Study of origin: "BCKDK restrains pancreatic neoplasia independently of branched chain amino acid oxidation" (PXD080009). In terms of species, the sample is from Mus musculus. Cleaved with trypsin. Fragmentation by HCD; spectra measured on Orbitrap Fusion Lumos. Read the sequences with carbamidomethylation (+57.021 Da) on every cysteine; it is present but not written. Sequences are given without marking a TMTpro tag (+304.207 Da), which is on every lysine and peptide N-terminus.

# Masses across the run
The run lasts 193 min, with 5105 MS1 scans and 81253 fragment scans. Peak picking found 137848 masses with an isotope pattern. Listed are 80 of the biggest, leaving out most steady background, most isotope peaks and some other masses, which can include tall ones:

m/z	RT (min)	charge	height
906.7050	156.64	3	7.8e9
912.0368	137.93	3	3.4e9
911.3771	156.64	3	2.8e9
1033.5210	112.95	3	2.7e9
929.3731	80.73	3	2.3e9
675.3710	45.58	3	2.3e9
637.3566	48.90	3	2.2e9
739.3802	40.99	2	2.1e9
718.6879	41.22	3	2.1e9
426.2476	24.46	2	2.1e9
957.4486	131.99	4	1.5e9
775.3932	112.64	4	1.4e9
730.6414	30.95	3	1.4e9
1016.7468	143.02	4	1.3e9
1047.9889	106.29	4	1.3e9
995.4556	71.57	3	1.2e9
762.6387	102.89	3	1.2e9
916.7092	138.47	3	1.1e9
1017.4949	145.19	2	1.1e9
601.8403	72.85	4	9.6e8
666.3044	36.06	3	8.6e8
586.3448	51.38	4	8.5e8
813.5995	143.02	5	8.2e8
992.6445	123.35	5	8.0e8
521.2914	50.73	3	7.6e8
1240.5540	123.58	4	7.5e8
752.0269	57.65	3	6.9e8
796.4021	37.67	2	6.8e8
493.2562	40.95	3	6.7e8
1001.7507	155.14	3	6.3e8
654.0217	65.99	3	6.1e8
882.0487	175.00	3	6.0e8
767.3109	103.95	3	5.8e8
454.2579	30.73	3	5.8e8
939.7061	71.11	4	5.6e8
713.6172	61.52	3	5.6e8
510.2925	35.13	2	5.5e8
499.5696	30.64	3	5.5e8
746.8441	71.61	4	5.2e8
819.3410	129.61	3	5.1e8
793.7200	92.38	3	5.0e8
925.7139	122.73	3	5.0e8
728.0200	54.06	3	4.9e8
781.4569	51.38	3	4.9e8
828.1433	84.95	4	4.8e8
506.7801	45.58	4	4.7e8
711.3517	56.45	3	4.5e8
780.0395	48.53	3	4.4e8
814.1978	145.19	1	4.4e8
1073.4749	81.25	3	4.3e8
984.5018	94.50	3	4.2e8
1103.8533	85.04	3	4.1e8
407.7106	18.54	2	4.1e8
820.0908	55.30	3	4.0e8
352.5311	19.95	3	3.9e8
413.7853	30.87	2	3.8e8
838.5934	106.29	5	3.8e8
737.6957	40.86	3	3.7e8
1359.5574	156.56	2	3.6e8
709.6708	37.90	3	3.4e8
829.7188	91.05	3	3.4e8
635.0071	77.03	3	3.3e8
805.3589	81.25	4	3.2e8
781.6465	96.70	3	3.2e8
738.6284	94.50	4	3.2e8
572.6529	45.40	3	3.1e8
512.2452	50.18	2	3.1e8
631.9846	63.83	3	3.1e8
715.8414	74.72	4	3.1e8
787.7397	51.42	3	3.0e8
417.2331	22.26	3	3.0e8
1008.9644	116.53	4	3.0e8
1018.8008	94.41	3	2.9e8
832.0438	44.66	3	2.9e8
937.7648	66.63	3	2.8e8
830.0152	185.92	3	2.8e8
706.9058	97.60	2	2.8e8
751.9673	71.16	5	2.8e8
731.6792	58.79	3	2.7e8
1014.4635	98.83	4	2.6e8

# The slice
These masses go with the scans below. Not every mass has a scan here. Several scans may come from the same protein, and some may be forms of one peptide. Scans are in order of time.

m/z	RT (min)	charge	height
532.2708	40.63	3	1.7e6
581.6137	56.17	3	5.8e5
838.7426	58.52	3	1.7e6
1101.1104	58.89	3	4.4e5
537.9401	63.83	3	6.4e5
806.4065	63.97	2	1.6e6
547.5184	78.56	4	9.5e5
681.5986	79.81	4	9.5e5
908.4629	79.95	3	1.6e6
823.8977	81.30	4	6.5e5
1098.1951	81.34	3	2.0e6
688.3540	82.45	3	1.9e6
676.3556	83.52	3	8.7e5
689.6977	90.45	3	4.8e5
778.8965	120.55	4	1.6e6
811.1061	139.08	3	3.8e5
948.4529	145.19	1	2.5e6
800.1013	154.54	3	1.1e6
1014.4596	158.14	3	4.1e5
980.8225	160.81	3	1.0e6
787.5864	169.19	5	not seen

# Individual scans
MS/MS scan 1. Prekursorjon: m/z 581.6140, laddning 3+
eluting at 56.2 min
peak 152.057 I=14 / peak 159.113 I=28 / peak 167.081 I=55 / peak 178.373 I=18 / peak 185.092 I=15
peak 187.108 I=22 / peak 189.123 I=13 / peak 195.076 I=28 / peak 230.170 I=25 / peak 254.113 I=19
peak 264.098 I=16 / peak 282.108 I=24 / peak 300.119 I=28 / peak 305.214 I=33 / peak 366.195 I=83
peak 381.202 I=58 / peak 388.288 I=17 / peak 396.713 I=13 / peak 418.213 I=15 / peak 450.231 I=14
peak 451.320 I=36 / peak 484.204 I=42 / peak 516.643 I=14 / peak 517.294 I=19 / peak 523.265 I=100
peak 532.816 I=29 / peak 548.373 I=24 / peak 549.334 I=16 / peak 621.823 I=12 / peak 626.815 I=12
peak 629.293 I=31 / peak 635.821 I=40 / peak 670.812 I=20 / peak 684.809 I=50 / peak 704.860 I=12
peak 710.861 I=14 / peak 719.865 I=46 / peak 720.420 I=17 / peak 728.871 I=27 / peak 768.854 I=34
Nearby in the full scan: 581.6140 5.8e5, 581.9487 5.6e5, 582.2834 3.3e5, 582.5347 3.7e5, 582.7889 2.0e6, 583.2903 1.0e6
Matched peaks: {"189.123": "y2 +VA", "396.713": "b4++", "684.809": "b9++", "523.265": "b7-H3PO4++", "635.821": "b9-H3PO4++", "728.871": "b11-H3PO4++", "768.854": "b11-H2O++", "305.214": "intact tag"}
Proposed peptide: SEDRPSS[Phospho]PQVSVA
Confidence: 70%
Not ruled out: SEDRPS[Phospho]SPQVSVA (prob. 10%); none of these (prob. 20%)
Too few site-determining ions to place the modification firmly.
From: TP53-binding protein 1 (Tp53bp1, P70399), if the peptide is right

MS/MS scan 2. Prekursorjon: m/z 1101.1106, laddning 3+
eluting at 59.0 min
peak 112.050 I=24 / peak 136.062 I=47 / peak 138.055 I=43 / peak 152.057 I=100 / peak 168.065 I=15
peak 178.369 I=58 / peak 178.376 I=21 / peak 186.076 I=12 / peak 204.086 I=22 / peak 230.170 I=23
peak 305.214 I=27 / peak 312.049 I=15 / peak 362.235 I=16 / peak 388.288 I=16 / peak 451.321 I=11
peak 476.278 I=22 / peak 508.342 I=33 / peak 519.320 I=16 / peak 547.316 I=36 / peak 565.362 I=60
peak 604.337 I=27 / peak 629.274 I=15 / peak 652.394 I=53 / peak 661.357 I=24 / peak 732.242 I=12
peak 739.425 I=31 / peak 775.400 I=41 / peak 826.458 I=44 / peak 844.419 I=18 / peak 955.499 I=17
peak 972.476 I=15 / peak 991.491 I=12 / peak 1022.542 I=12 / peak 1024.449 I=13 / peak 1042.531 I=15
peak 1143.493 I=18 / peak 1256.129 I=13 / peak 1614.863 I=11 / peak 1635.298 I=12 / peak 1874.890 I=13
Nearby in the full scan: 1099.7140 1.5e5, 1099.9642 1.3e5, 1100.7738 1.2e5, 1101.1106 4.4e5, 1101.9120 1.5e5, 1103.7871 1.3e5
Matched peaks: {"451.321": "y1 +K", "508.342": "y2 +G", "565.362": "y3 +G", "652.394": "y4 +S", "739.425": "y5 +S", "826.458": "y6 +S", "955.499": "y7 +E", "1042.531": "y8 +S", "362.235": "b1 +G", "476.278": "b3 +GG", "547.316": "b4 +A", "604.337": "b5 +G", "661.357": "b6 +G", "775.400": "b7 +N", "844.419": "b8-H3PO4", "519.320": "a4", "305.214": "intact tag"}
Proposed peptide: GGGAGGNS[Phospho]DS[Phospho]DNIDSTDCNSESSSGGK isolated at M+1
Confidence: 30%
Not ruled out: GGGAGGNS[Phospho]DSDNIDS[Phospho]TDCNSESSSGGK isolated at M+1 (prob. 25%); GGGAGGNSDS[Phospho]DNIDS[Phospho]TDCNSESSSGGK isolated at M+1 (prob. 20%); GGGAGGNS[Phospho]DSDNIDST[Phospho]DCNSESSSGGK isolated at M+1 (prob. 10%); none of these (prob. 15%)
Too few site-determining ions to place the modification firmly.
From: Ankyrin repeat and KH domain containing 1 (Ankhd1, E9PUR0)

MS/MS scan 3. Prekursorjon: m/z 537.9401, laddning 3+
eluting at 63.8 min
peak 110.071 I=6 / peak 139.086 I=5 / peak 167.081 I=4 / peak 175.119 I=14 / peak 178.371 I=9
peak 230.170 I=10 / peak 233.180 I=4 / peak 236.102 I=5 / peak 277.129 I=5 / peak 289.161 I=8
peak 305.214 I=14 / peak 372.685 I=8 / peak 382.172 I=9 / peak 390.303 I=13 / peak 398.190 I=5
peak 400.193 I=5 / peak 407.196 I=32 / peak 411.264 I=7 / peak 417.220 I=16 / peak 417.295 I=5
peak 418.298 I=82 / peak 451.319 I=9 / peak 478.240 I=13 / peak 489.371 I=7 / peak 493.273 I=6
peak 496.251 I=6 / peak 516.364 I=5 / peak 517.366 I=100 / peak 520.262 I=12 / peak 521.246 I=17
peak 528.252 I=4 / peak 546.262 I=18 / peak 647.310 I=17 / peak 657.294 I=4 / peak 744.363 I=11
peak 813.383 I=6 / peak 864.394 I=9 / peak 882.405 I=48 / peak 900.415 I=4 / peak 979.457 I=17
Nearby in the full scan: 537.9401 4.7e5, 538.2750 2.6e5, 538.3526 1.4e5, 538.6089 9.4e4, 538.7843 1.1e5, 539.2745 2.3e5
Matched peaks: {"175.119": "y1 +R", "289.161": "y3 +GG", "417.220": "y4 +Q", "546.262": "y5 +E", "647.310": "y6 +T", "744.363": "y7 +P", "372.685": "y7++", "418.298": "b1 +I", "517.366": "b2 +V", "400.193": "y4-NH3", "528.252": "y5-H2O", "813.383": "y8-H3PO4", "407.196": "y8-H3PO4++", "900.415": "y9-H3PO4", "390.303": "a1", "489.371": "a2", "305.214": "intact tag"}
Proposed peptide: IVPSS[Phospho]PTEQGGR
Confidence: 95%
From: TP53-binding protein 1 (Tp53bp1, P70399)

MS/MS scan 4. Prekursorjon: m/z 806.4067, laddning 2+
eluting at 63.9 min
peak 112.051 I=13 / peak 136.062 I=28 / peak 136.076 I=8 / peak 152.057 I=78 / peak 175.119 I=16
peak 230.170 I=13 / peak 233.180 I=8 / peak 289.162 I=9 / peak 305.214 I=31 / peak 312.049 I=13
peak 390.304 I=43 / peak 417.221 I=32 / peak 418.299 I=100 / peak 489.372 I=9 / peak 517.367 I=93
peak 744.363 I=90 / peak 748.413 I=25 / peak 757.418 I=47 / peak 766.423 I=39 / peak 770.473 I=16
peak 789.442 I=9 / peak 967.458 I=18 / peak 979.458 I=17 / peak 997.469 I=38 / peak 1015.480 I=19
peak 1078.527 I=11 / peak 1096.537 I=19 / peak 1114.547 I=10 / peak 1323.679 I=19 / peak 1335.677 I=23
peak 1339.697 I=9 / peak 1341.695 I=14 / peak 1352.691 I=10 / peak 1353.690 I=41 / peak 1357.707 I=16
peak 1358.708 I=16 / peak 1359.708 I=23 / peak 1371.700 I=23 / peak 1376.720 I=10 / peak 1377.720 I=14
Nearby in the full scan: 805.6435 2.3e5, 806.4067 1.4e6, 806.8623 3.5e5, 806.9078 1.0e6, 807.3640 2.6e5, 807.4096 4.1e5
Same neutral mass as scan 3, in a different charge state and at about the same time. The peaks in common include scan 3's b1, b2, y1, y3, y4 and y7.
Matched peaks: {"175.119": "y1 +R", "289.162": "y3 +GG", "417.221": "y4 +Q", "744.363": "y7 +PTE", "418.299": "b1 +I", "517.367": "b2 +V", "997.469": "y10-H3PO4", "1096.537": "y11-H3PO4", "770.473": "b5-H3PO4", "390.304": "a1", "489.372": "a2", "757.418": "p-H3PO4++", "305.214": "intact tag"}
Proposed peptide: IVPSS[Phospho]PTEQGGR
Confidence: 85%
Not ruled out: IVPS[Phospho]SPTEQGGR (prob. 15%)
Too few site-determining ions to place the modification firmly.
From: TP53-binding protein 1 (Tp53bp1, P70399)

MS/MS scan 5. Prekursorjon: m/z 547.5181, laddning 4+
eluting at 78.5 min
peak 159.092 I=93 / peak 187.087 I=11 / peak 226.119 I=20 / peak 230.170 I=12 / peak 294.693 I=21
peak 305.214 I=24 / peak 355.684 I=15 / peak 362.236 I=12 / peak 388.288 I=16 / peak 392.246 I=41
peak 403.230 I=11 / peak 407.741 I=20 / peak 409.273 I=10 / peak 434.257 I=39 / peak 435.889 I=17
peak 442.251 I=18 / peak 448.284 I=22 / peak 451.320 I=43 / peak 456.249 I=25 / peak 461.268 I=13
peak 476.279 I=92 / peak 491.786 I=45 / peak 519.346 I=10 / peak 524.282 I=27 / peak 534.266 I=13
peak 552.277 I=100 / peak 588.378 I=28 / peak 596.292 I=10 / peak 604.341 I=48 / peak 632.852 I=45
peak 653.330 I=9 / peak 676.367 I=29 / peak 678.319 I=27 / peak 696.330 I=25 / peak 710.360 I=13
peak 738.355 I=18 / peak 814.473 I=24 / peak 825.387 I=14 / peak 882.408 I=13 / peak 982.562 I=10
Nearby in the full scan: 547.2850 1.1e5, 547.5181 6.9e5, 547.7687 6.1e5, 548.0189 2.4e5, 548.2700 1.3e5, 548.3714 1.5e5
Matched peaks: {"451.320": "y1 +K", "588.378": "y2 +H", "294.693": "y2++", "392.246": "b1 +S", "676.367": "b3 +FH", "305.214": "intact tag"}
Proposed peptide: SFHFS[Phospho]SLLS[Phospho]EHK
Confidence: 45%
Not ruled out: SFHFSS[Phospho]LLS[Phospho]EHK (prob. 25%); SFHFS[Phospho]S[Phospho]LLSEHK (prob. 20%)
Too few site-determining ions to place the modification firmly.
From: Regulator of sex-limitation candidate 23 (Zfp595, Q8BIN6)

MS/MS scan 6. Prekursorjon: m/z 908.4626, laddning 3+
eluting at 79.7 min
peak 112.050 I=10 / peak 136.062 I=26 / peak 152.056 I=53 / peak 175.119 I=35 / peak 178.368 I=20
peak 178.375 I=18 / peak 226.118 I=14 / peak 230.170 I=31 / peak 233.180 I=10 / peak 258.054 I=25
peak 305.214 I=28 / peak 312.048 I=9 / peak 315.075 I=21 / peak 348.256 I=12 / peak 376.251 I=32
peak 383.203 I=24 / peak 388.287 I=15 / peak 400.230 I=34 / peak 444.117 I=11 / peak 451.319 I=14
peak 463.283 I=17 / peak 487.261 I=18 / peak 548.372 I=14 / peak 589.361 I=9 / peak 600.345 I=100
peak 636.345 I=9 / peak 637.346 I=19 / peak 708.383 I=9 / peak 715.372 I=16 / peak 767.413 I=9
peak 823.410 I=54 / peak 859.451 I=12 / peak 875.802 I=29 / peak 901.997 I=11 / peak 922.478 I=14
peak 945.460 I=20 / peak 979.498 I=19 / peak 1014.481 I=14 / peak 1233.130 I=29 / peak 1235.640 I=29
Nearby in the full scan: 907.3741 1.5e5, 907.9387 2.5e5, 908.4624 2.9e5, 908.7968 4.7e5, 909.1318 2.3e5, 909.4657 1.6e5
Matched peaks: {"175.119": "y1 +R", "400.230": "y3 +PQ", "487.261": "y4 +S", "600.345": "y5 +L", "715.372": "y6 +D", "945.460": "y8 +TE", "376.251": "b1 +A", "463.283": "b2 +S", "637.346": "b4 +SS", "708.383": "b5 +A", "823.410": "b6 +D", "922.478": "b7 +V", "979.498": "b8 +G", "383.203": "y3-NH3", "1014.481": "y9-H3PO4", "767.413": "y11-H3PO4++", "901.997": "y14-H3PO4++", "348.256": "a1", "875.802": "p-H3PO4+++", "226.118": "int(PQ)", "305.214": "intact tag"}
Proposed peptide: ASSSADVGISKS[Phospho]TEDLSPQR
Confidence: 80%
Not ruled out: ASSSADVGIS[Phospho]KSTEDLSPQR (prob. 15%)
Too few site-determining ions to place the modification firmly.
From: Erbin (Erbin, Q80TH2)

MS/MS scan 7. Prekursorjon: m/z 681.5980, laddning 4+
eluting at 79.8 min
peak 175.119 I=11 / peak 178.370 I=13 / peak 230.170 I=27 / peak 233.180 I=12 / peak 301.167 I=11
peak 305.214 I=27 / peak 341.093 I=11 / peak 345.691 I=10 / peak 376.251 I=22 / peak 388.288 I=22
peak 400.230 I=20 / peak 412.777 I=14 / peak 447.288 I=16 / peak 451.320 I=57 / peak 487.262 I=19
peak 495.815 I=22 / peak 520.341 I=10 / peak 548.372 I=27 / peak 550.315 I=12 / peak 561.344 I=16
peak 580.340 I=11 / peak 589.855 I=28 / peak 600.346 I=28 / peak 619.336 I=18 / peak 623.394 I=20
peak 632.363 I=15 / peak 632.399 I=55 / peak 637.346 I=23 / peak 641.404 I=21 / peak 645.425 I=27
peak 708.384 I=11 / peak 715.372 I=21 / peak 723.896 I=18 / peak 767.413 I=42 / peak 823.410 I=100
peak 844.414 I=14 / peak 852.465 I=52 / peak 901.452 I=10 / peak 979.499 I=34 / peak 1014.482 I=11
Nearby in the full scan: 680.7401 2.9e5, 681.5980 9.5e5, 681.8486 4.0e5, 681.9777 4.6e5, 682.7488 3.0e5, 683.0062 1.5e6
Matched peaks: {"175.119": "y1 +R", "400.230": "y3 +PQ", "487.262": "y4 +S", "600.346": "y5 +L", "715.372": "y6 +D", "844.414": "y7 +E", "901.452": "y13++", "376.251": "b1 +A", "550.315": "b3 +SS", "637.346": "b4 +S", "708.384": "b5 +A", "823.410": "b6 +D", "979.499": "b8 +VG", "1014.482": "y9-H3PO4", "723.896": "y10-H3PO4++", "767.413": "y11-H3PO4++", "852.465": "y13-H3PO4++", "619.336": "b4-H2O", "520.341": "int(SK)", "305.214": "intact tag"}
Proposed peptide: ASSSADVGISKS[Phospho]TEDLSPQR
Confidence: 65%
Not ruled out: ASSSADVGISKST[Phospho]EDLSPQR (prob. 30%)
Too few site-determining ions to place the modification firmly.
From: Erbin (Erbin, Q80TH2)

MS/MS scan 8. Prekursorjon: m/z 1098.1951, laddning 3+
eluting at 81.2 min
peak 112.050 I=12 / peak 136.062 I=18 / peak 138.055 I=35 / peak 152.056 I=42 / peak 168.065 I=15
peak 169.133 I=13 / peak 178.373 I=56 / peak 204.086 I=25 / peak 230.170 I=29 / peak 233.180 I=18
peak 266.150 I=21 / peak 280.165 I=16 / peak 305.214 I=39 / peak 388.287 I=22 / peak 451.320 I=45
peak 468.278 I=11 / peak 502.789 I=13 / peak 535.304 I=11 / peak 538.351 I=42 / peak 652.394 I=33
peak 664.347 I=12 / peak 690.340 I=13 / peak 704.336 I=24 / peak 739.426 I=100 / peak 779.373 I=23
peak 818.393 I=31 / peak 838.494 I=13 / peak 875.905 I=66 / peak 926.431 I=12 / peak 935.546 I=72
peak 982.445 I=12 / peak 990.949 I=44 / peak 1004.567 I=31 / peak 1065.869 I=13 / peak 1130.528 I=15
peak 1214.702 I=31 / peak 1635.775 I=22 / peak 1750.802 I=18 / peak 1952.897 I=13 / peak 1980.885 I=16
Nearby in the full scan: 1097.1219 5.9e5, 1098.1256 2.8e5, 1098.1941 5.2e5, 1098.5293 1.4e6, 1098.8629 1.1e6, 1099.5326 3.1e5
Matched peaks: {"451.320": "y1 +K", "538.351": "y2 +S", "652.394": "y3 +N", "739.426": "y4 +S", "838.494": "y5 +V", "935.546": "y6 +P", "468.278": "y6++", "535.304": "b2 +TE", "664.347": "b3 +E", "779.373": "b4 +D", "704.336": "b9++", "1635.775": "b11 +ID", "818.393": "b11++", "1750.802": "b12 +D", "875.905": "b12++", "926.431": "b13++ +T", "1980.885": "b14 +E", "990.949": "b14++", "1004.567": "y7-H3PO4", "502.789": "y7-H3PO4++", "1214.702": "y9-H3PO4", "982.445": "b14-NH3++", "1130.528": "b17-H3PO4++", "1952.897": "a14", "305.214": "intact tag"}
Proposed peptide: TEEDRENTQIDDTEPLS[Phospho]PVSNSK
Confidence: 99%
From: TP53-binding protein 1 (Tp53bp1, P70399)

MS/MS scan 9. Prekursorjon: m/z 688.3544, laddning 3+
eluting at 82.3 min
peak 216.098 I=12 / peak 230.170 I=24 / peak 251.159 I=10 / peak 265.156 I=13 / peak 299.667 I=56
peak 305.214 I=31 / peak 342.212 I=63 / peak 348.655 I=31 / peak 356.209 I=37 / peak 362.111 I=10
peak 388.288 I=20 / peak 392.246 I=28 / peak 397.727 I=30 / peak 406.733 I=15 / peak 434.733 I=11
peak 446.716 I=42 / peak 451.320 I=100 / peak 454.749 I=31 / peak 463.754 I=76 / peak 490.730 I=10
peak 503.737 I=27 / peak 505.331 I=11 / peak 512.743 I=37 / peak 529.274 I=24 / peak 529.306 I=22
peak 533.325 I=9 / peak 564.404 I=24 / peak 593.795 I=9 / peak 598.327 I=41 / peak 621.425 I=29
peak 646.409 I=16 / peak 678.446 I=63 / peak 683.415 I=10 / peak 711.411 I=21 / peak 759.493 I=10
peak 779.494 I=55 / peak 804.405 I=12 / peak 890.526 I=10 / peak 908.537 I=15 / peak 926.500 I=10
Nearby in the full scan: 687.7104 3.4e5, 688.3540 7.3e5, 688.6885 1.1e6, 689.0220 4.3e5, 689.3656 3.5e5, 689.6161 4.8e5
Matched peaks: {"451.320": "y1 +K", "564.404": "y2 +L", "621.425": "y3 +G", "678.446": "y4 +G", "779.494": "y5 +T", "908.537": "y6 +E", "392.246": "b1 +S", "529.306": "b2 +H", "265.156": "b2++", "348.655": "b3++ +S[Phospho]", "512.743": "b6++ +ITN", "890.526": "y6-H2O", "598.327": "b3-H3PO4", "299.667": "b3-H3PO4++", "711.411": "b4-H3PO4", "356.209": "b4-H3PO4++", "406.733": "b5-H3PO4++", "446.716": "b5-H2O++", "926.500": "b6-H3PO4", "463.754": "b6-H3PO4++", "503.737": "b6-H2O++", "529.274": "b7-H3PO4++", "593.795": "b8-H3PO4++", "216.098": "int(TN)", "305.214": "intact tag"}
Proposed peptide: SHS[Phospho]ITNMETGGLK
Confidence: 99%
From: Erbin (Erbin, Q80TH2)

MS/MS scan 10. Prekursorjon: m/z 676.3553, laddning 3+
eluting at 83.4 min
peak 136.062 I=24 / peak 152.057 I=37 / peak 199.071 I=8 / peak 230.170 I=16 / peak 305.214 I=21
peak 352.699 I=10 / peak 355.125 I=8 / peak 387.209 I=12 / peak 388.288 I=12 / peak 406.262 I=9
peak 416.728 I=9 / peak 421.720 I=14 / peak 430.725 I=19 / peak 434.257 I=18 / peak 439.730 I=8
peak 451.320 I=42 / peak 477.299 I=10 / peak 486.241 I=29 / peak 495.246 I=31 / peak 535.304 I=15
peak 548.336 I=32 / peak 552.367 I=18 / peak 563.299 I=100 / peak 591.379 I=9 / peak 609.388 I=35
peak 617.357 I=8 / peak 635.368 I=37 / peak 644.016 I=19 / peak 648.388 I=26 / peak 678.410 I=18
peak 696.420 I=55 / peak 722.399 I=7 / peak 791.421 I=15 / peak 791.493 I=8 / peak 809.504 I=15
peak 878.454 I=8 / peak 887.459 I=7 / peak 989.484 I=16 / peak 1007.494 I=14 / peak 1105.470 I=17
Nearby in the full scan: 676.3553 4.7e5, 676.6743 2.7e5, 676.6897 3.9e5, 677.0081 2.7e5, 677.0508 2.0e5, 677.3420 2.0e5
Matched peaks: {"451.320": "y1 +K", "552.367": "y2 +T", "609.388": "y3 +G", "696.420": "y4 +S", "809.504": "y5 +L", "406.262": "b1 +T", "477.299": "b2 +A", "548.336": "b3 +A", "635.368": "b4 +S", "722.399": "b5 +S", "1105.470": "b8 +S[Phospho]SE", "591.379": "y3-H2O", "678.410": "y4-H2O", "791.493": "y5-H2O", "617.357": "b4-H2O", "791.421": "b6-H3PO4", "878.454": "b7-H3PO4", "1007.494": "b8-H3PO4", "305.214": "intact tag"}
Proposed peptide: TAASSS[Phospho]SELLSGTK
Confidence: 70%
Not ruled out: TAASSSS[Phospho]ELLSGTK (prob. 20%); TAASS[Phospho]SSELLSGTK (prob. 10%)
Too few site-determining ions to place the modification firmly.
From: Erbin (Erbin, Q80TH2)

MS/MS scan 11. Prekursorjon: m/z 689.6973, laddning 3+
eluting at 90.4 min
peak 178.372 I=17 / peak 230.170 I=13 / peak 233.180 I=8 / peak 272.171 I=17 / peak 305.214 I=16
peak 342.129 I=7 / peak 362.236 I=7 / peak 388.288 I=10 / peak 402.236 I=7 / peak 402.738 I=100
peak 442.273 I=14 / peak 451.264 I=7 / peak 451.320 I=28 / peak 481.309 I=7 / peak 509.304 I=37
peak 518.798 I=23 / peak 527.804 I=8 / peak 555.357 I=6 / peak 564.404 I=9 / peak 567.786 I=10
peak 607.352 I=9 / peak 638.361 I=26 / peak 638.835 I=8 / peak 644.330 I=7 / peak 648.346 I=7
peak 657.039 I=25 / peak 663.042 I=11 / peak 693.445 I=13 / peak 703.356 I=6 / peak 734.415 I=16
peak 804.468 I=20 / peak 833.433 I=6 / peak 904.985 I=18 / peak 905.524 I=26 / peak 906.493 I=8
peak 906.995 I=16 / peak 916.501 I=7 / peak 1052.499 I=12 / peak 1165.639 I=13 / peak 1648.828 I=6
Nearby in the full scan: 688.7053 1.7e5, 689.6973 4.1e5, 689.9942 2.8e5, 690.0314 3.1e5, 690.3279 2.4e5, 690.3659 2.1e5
Matched peaks: {"451.320": "y1 +K", "564.404": "y2 +L", "693.445": "y3 +E", "905.524": "y5 +PD", "1165.639": "y7 +PY", "607.352": "b2-NH3", "804.468": "b4-H3PO4", "402.738": "b4-H3PO4++", "451.264": "b5-H3PO4++", "638.835": "b8-H3PO4++", "703.356": "b9-H3PO4++", "657.039": "p-H3PO4+++", "342.129": "int(PDE)", "305.214": "intact tag"}
Proposed peptide: RYPT[Phospho]PYPDELK
Confidence: 99%
From: Erbin (Erbin, Q80TH2)

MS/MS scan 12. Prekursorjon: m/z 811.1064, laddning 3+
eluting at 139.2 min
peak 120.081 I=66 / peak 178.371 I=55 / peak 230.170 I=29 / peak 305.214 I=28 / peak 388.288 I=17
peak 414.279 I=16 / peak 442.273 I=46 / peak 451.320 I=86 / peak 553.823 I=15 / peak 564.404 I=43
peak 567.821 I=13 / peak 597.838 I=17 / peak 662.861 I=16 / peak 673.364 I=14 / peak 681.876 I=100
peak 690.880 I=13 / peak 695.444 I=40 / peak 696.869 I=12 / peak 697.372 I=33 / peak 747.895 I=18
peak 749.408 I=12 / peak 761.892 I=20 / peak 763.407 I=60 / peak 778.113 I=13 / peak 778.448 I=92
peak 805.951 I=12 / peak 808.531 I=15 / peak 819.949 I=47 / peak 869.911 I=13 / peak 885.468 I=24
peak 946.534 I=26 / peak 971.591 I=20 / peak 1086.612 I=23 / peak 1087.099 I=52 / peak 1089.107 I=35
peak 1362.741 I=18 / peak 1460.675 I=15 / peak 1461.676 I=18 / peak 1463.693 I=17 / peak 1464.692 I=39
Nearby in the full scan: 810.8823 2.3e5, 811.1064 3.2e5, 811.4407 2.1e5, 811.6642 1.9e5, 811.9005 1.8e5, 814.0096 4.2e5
Matched peaks: {"451.320": "y1 +K", "564.404": "y2 +L", "695.444": "y3 +M", "808.531": "y4 +L", "971.591": "y5 +Y", "1086.612": "y6 +D", "442.273": "b1 +H", "946.534": "y13-H3PO4++", "567.821": "b7-H3PO4++", "1362.741": "b9-H3PO4", "681.876": "b9-H3PO4++", "763.407": "b10-H3PO4++", "819.949": "b11-H3PO4++", "885.468": "b12-H3PO4++", "414.279": "a1", "778.448": "p-H3PO4+++", "305.214": "intact tag"}
Proposed peptide: HPS[Phospho]REQLIDYLMLK
Confidence: 99%
From: Erbin (Erbin, Q80TH2)

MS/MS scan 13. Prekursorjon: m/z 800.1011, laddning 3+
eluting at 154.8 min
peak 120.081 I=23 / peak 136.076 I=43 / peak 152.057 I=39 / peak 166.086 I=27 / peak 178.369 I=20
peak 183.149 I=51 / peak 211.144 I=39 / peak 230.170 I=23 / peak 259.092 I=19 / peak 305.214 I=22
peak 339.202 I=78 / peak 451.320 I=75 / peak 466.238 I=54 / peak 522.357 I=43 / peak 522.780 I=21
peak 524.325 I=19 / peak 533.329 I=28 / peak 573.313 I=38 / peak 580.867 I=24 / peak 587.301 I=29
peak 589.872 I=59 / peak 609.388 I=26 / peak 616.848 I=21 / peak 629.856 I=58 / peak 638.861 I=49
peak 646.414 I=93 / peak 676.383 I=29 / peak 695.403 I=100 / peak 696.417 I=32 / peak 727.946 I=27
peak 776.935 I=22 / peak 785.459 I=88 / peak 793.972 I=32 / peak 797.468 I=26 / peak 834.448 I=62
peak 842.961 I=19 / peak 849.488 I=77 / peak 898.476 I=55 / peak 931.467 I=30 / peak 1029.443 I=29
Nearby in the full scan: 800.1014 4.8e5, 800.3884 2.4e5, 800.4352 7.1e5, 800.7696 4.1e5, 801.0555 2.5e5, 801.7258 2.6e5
Matched peaks: {"166.086": "y1 +F", "638.861": "b6++", "695.403": "b7++ +L", "776.935": "b8++ +Y", "834.448": "b9++ +D", "898.476": "b10++ +Q", "533.329": "b5-H3PO4++", "573.313": "b5-H2O++", "589.872": "b6-H3PO4++", "629.856": "b6-H2O++", "646.414": "b7-H3PO4++", "727.946": "b8-H3PO4++", "785.459": "b9-H3PO4++", "849.488": "b10-H3PO4++", "183.149": "int(PL-CO)", "211.144": "int(PL)", "339.202": "int(QPL)", "120.081": "immonium F", "136.076": "immonium Y", "305.214": "intact tag"}
Proposed peptide: SKSAT[Phospho]LLYDQPLQVF
Confidence: 70%
Not ruled out: SKS[Phospho]ATLLYDQPLQVF (prob. 25%); S[Phospho]KSATLLYDQPLQVF (prob. 5%)
Too few site-determining ions to place the modification firmly.
From: Erbin (Erbin, Q80TH2)

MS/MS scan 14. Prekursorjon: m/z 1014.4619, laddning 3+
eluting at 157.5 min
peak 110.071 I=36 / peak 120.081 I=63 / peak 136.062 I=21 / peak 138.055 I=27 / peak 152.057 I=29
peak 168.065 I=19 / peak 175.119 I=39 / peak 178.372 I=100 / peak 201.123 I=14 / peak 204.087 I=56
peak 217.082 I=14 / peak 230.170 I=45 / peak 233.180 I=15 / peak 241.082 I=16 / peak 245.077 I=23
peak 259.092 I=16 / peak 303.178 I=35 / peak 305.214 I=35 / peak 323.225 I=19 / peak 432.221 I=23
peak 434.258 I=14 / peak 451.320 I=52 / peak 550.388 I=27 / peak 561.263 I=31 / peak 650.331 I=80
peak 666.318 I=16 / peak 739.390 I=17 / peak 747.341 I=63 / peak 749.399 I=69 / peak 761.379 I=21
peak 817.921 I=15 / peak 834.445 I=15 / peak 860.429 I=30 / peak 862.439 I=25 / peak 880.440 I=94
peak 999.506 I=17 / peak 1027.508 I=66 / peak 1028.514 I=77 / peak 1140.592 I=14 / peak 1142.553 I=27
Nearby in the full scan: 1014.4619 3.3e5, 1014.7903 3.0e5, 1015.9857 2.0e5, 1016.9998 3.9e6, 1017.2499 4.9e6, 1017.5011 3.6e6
Matched peaks: {"175.119": "y1 +R", "303.178": "y2 +Q", "432.221": "y3 +E", "561.263": "y4 +E", "747.341": "y5 +W", "860.429": "y6 +L", "1028.514": "y8 +PA", "1142.553": "y9 +N", "650.331": "b3 +TED", "749.399": "b4 +V", "880.440": "b5 +M", "1027.508": "b6 +F", "1140.592": "b7 +I", "201.123": "int(IS)", "217.082": "int(ED-CO)", "241.082": "int(EE-H2O)", "245.077": "int(ED)", "259.092": "int(EE)", "120.081": "immonium F", "305.214": "intact tag"}
Proposed peptide: TEDVMFISDNES[Phospho]FNPALWEEQR
Confidence: 45%
Not ruled out: TEDVMFIS[Phospho]DNESFNPALWEEQR (prob. 40%)
Too few site-determining ions to place the modification firmly.
From: Erbin (Erbin, Q80TH2)

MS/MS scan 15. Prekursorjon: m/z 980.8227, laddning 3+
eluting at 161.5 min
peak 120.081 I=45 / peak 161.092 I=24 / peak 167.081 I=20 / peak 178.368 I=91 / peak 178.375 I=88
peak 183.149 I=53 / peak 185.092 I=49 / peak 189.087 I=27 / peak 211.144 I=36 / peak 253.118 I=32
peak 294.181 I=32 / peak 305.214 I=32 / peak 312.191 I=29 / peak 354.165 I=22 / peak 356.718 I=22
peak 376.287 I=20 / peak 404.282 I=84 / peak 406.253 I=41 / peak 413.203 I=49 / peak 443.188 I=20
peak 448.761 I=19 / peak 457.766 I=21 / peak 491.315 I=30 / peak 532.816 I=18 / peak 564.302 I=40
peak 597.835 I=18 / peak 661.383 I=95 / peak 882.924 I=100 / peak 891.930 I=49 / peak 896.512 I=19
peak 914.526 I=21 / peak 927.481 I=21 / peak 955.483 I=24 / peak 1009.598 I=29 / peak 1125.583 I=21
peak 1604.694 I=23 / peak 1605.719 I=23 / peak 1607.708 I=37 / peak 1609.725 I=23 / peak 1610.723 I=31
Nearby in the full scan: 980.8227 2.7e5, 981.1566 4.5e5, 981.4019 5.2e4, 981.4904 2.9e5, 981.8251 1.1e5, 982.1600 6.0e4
Matched peaks: {"253.118": "y2 +SF", "354.165": "y3 +T", "564.302": "y5 +PL", "404.282": "b1 +V", "491.315": "b2 +S", "955.483": "b6", "1125.583": "b8 +GL", "661.383": "b4-H3PO4", "914.526": "b7-H3PO4", "376.287": "a1", "927.481": "a6", "294.181": "int(PLT-H2O)", "312.191": "int(PLT)", "413.203": "int(PSID)", "443.188": "int(PSGNS)", "120.081": "immonium F", "305.214": "intact tag"}
Proposed peptide: VSTS[Phospho]PVGLPSIDPSGNSPSAAAPLTSF
Confidence: 85%
Not ruled out: VST[Phospho]SPVGLPSIDPSGNSPSAAAPLTSF (prob. 5%)
Too few site-determining ions to place the modification firmly.
From: Ankyrin repeat and KH domain containing 1 (Ankhd1, E9PUR0)

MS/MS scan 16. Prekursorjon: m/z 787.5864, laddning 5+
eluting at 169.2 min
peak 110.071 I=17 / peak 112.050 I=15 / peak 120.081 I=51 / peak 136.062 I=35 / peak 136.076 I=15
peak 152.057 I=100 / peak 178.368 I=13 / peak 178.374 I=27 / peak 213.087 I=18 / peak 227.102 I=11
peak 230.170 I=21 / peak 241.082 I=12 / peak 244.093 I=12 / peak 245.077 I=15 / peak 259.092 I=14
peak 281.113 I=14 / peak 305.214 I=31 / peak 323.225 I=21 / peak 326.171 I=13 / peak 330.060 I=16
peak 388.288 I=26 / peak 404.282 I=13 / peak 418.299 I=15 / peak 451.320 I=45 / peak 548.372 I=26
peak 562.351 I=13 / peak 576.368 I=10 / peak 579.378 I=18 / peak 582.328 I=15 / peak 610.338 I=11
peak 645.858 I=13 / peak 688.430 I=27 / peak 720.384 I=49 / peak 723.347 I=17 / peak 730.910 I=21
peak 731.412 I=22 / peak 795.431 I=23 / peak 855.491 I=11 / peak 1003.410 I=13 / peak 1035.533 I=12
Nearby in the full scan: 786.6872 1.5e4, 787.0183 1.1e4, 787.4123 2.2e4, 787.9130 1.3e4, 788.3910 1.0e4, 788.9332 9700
Matched peaks: {"451.320": "y1 +K", "610.338": "y8++", "645.858": "y9++ +A", "730.910": "y11++ +GL", "795.431": "y12++ +E", "720.384": "b4", "120.081": "immonium F", "305.214": "intact tag", "731.412": "y11++ iso1"}
Proposed peptide: ASQEPFS[Phospho]PAEDVMETDLLEGLAANQDRPSK
Confidence: 60%
Not ruled out: none of these (prob. 40%)
From: TP53-binding protein 1 (Tp53bp1, P70399), if the peptide is right

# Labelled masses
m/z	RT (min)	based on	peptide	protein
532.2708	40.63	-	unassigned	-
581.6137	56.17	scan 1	SEDRPSS[Phospho]PQVSVA (uncertain)	Tp53bp1, if the peptide is right
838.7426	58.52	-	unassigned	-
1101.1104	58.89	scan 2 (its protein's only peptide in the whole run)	GGGAGGNS[Phospho]DS[Phospho]DNIDSTDCNSESSSGGK isolated at M+1 (site uncertain)	Ankhd1 (rests on one peptide)
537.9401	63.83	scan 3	IVPSS[Phospho]PTEQGGR	Tp53bp1
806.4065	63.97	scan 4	IVPSS[Phospho]PTEQGGR (site uncertain)	Tp53bp1
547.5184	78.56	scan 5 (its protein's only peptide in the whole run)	SFHFS[Phospho]SLLS[Phospho]EHK (site uncertain)	Zfp595 (rests on one peptide)
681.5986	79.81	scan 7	ASSSADVGISKS[Phospho]TEDLSPQR (site uncertain)	Erbin
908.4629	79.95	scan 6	ASSSADVGISKS[Phospho]TEDLSPQR (site uncertain)	Erbin
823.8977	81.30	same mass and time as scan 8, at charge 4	TEEDRENTQIDDTEPLS[Phospho]PVSNSK	Tp53bp1
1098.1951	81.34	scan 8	TEEDRENTQIDDTEPLS[Phospho]PVSNSK	Tp53bp1
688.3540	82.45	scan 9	SHS[Phospho]ITNMETGGLK	Erbin
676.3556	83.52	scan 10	TAASSS[Phospho]SELLSGTK (site uncertain)	Erbin
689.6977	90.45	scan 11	RYPT[Phospho]PYPDELK	Erbin
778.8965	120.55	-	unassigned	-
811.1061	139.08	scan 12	HPS[Phospho]REQLIDYLMLK	Erbin
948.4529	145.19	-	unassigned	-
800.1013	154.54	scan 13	SKSAT[Phospho]LLYDQPLQVF (site uncertain)	Erbin
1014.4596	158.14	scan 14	TEDVMFISDNES[Phospho]FNPALWEEQR (site uncertain)	Erbin
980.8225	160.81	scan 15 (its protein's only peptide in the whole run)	VSTS[Phospho]PVGLPSIDPSGNSPSAAAPLTSF (site uncertain)	Ankhd1 (rests on one peptide)
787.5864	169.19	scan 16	ASQEPFS[Phospho]PAEDVMETDLLEGLAANQDRPSK (uncertain)	Tp53bp1, if the peptide is right

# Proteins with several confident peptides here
- Scans 2 and 15: 2 peptides of Ankyrin repeat and KH domain containing 1 (Ankhd1, E9PUR0). These scans cover residues 1585-1611 and 2276-2302 of its 2548 residues.
- Scans 3, 4 and 8: 2 peptides of TP53-binding protein 1 (Tp53bp1, P70399). These scans cover residues 378-389 and 536-558 of its 1969 residues. Scans 1 and 16 may belong here too.
- Scans 6, 7, 9, 10, 11, 12, 13 and 14: 7 peptides of Erbin (Erbin, Q80TH2). These scans cover residues 433-454, 482-492, 838-857, 867-879, 910-938 and 1274-1287 of its 1402 residues.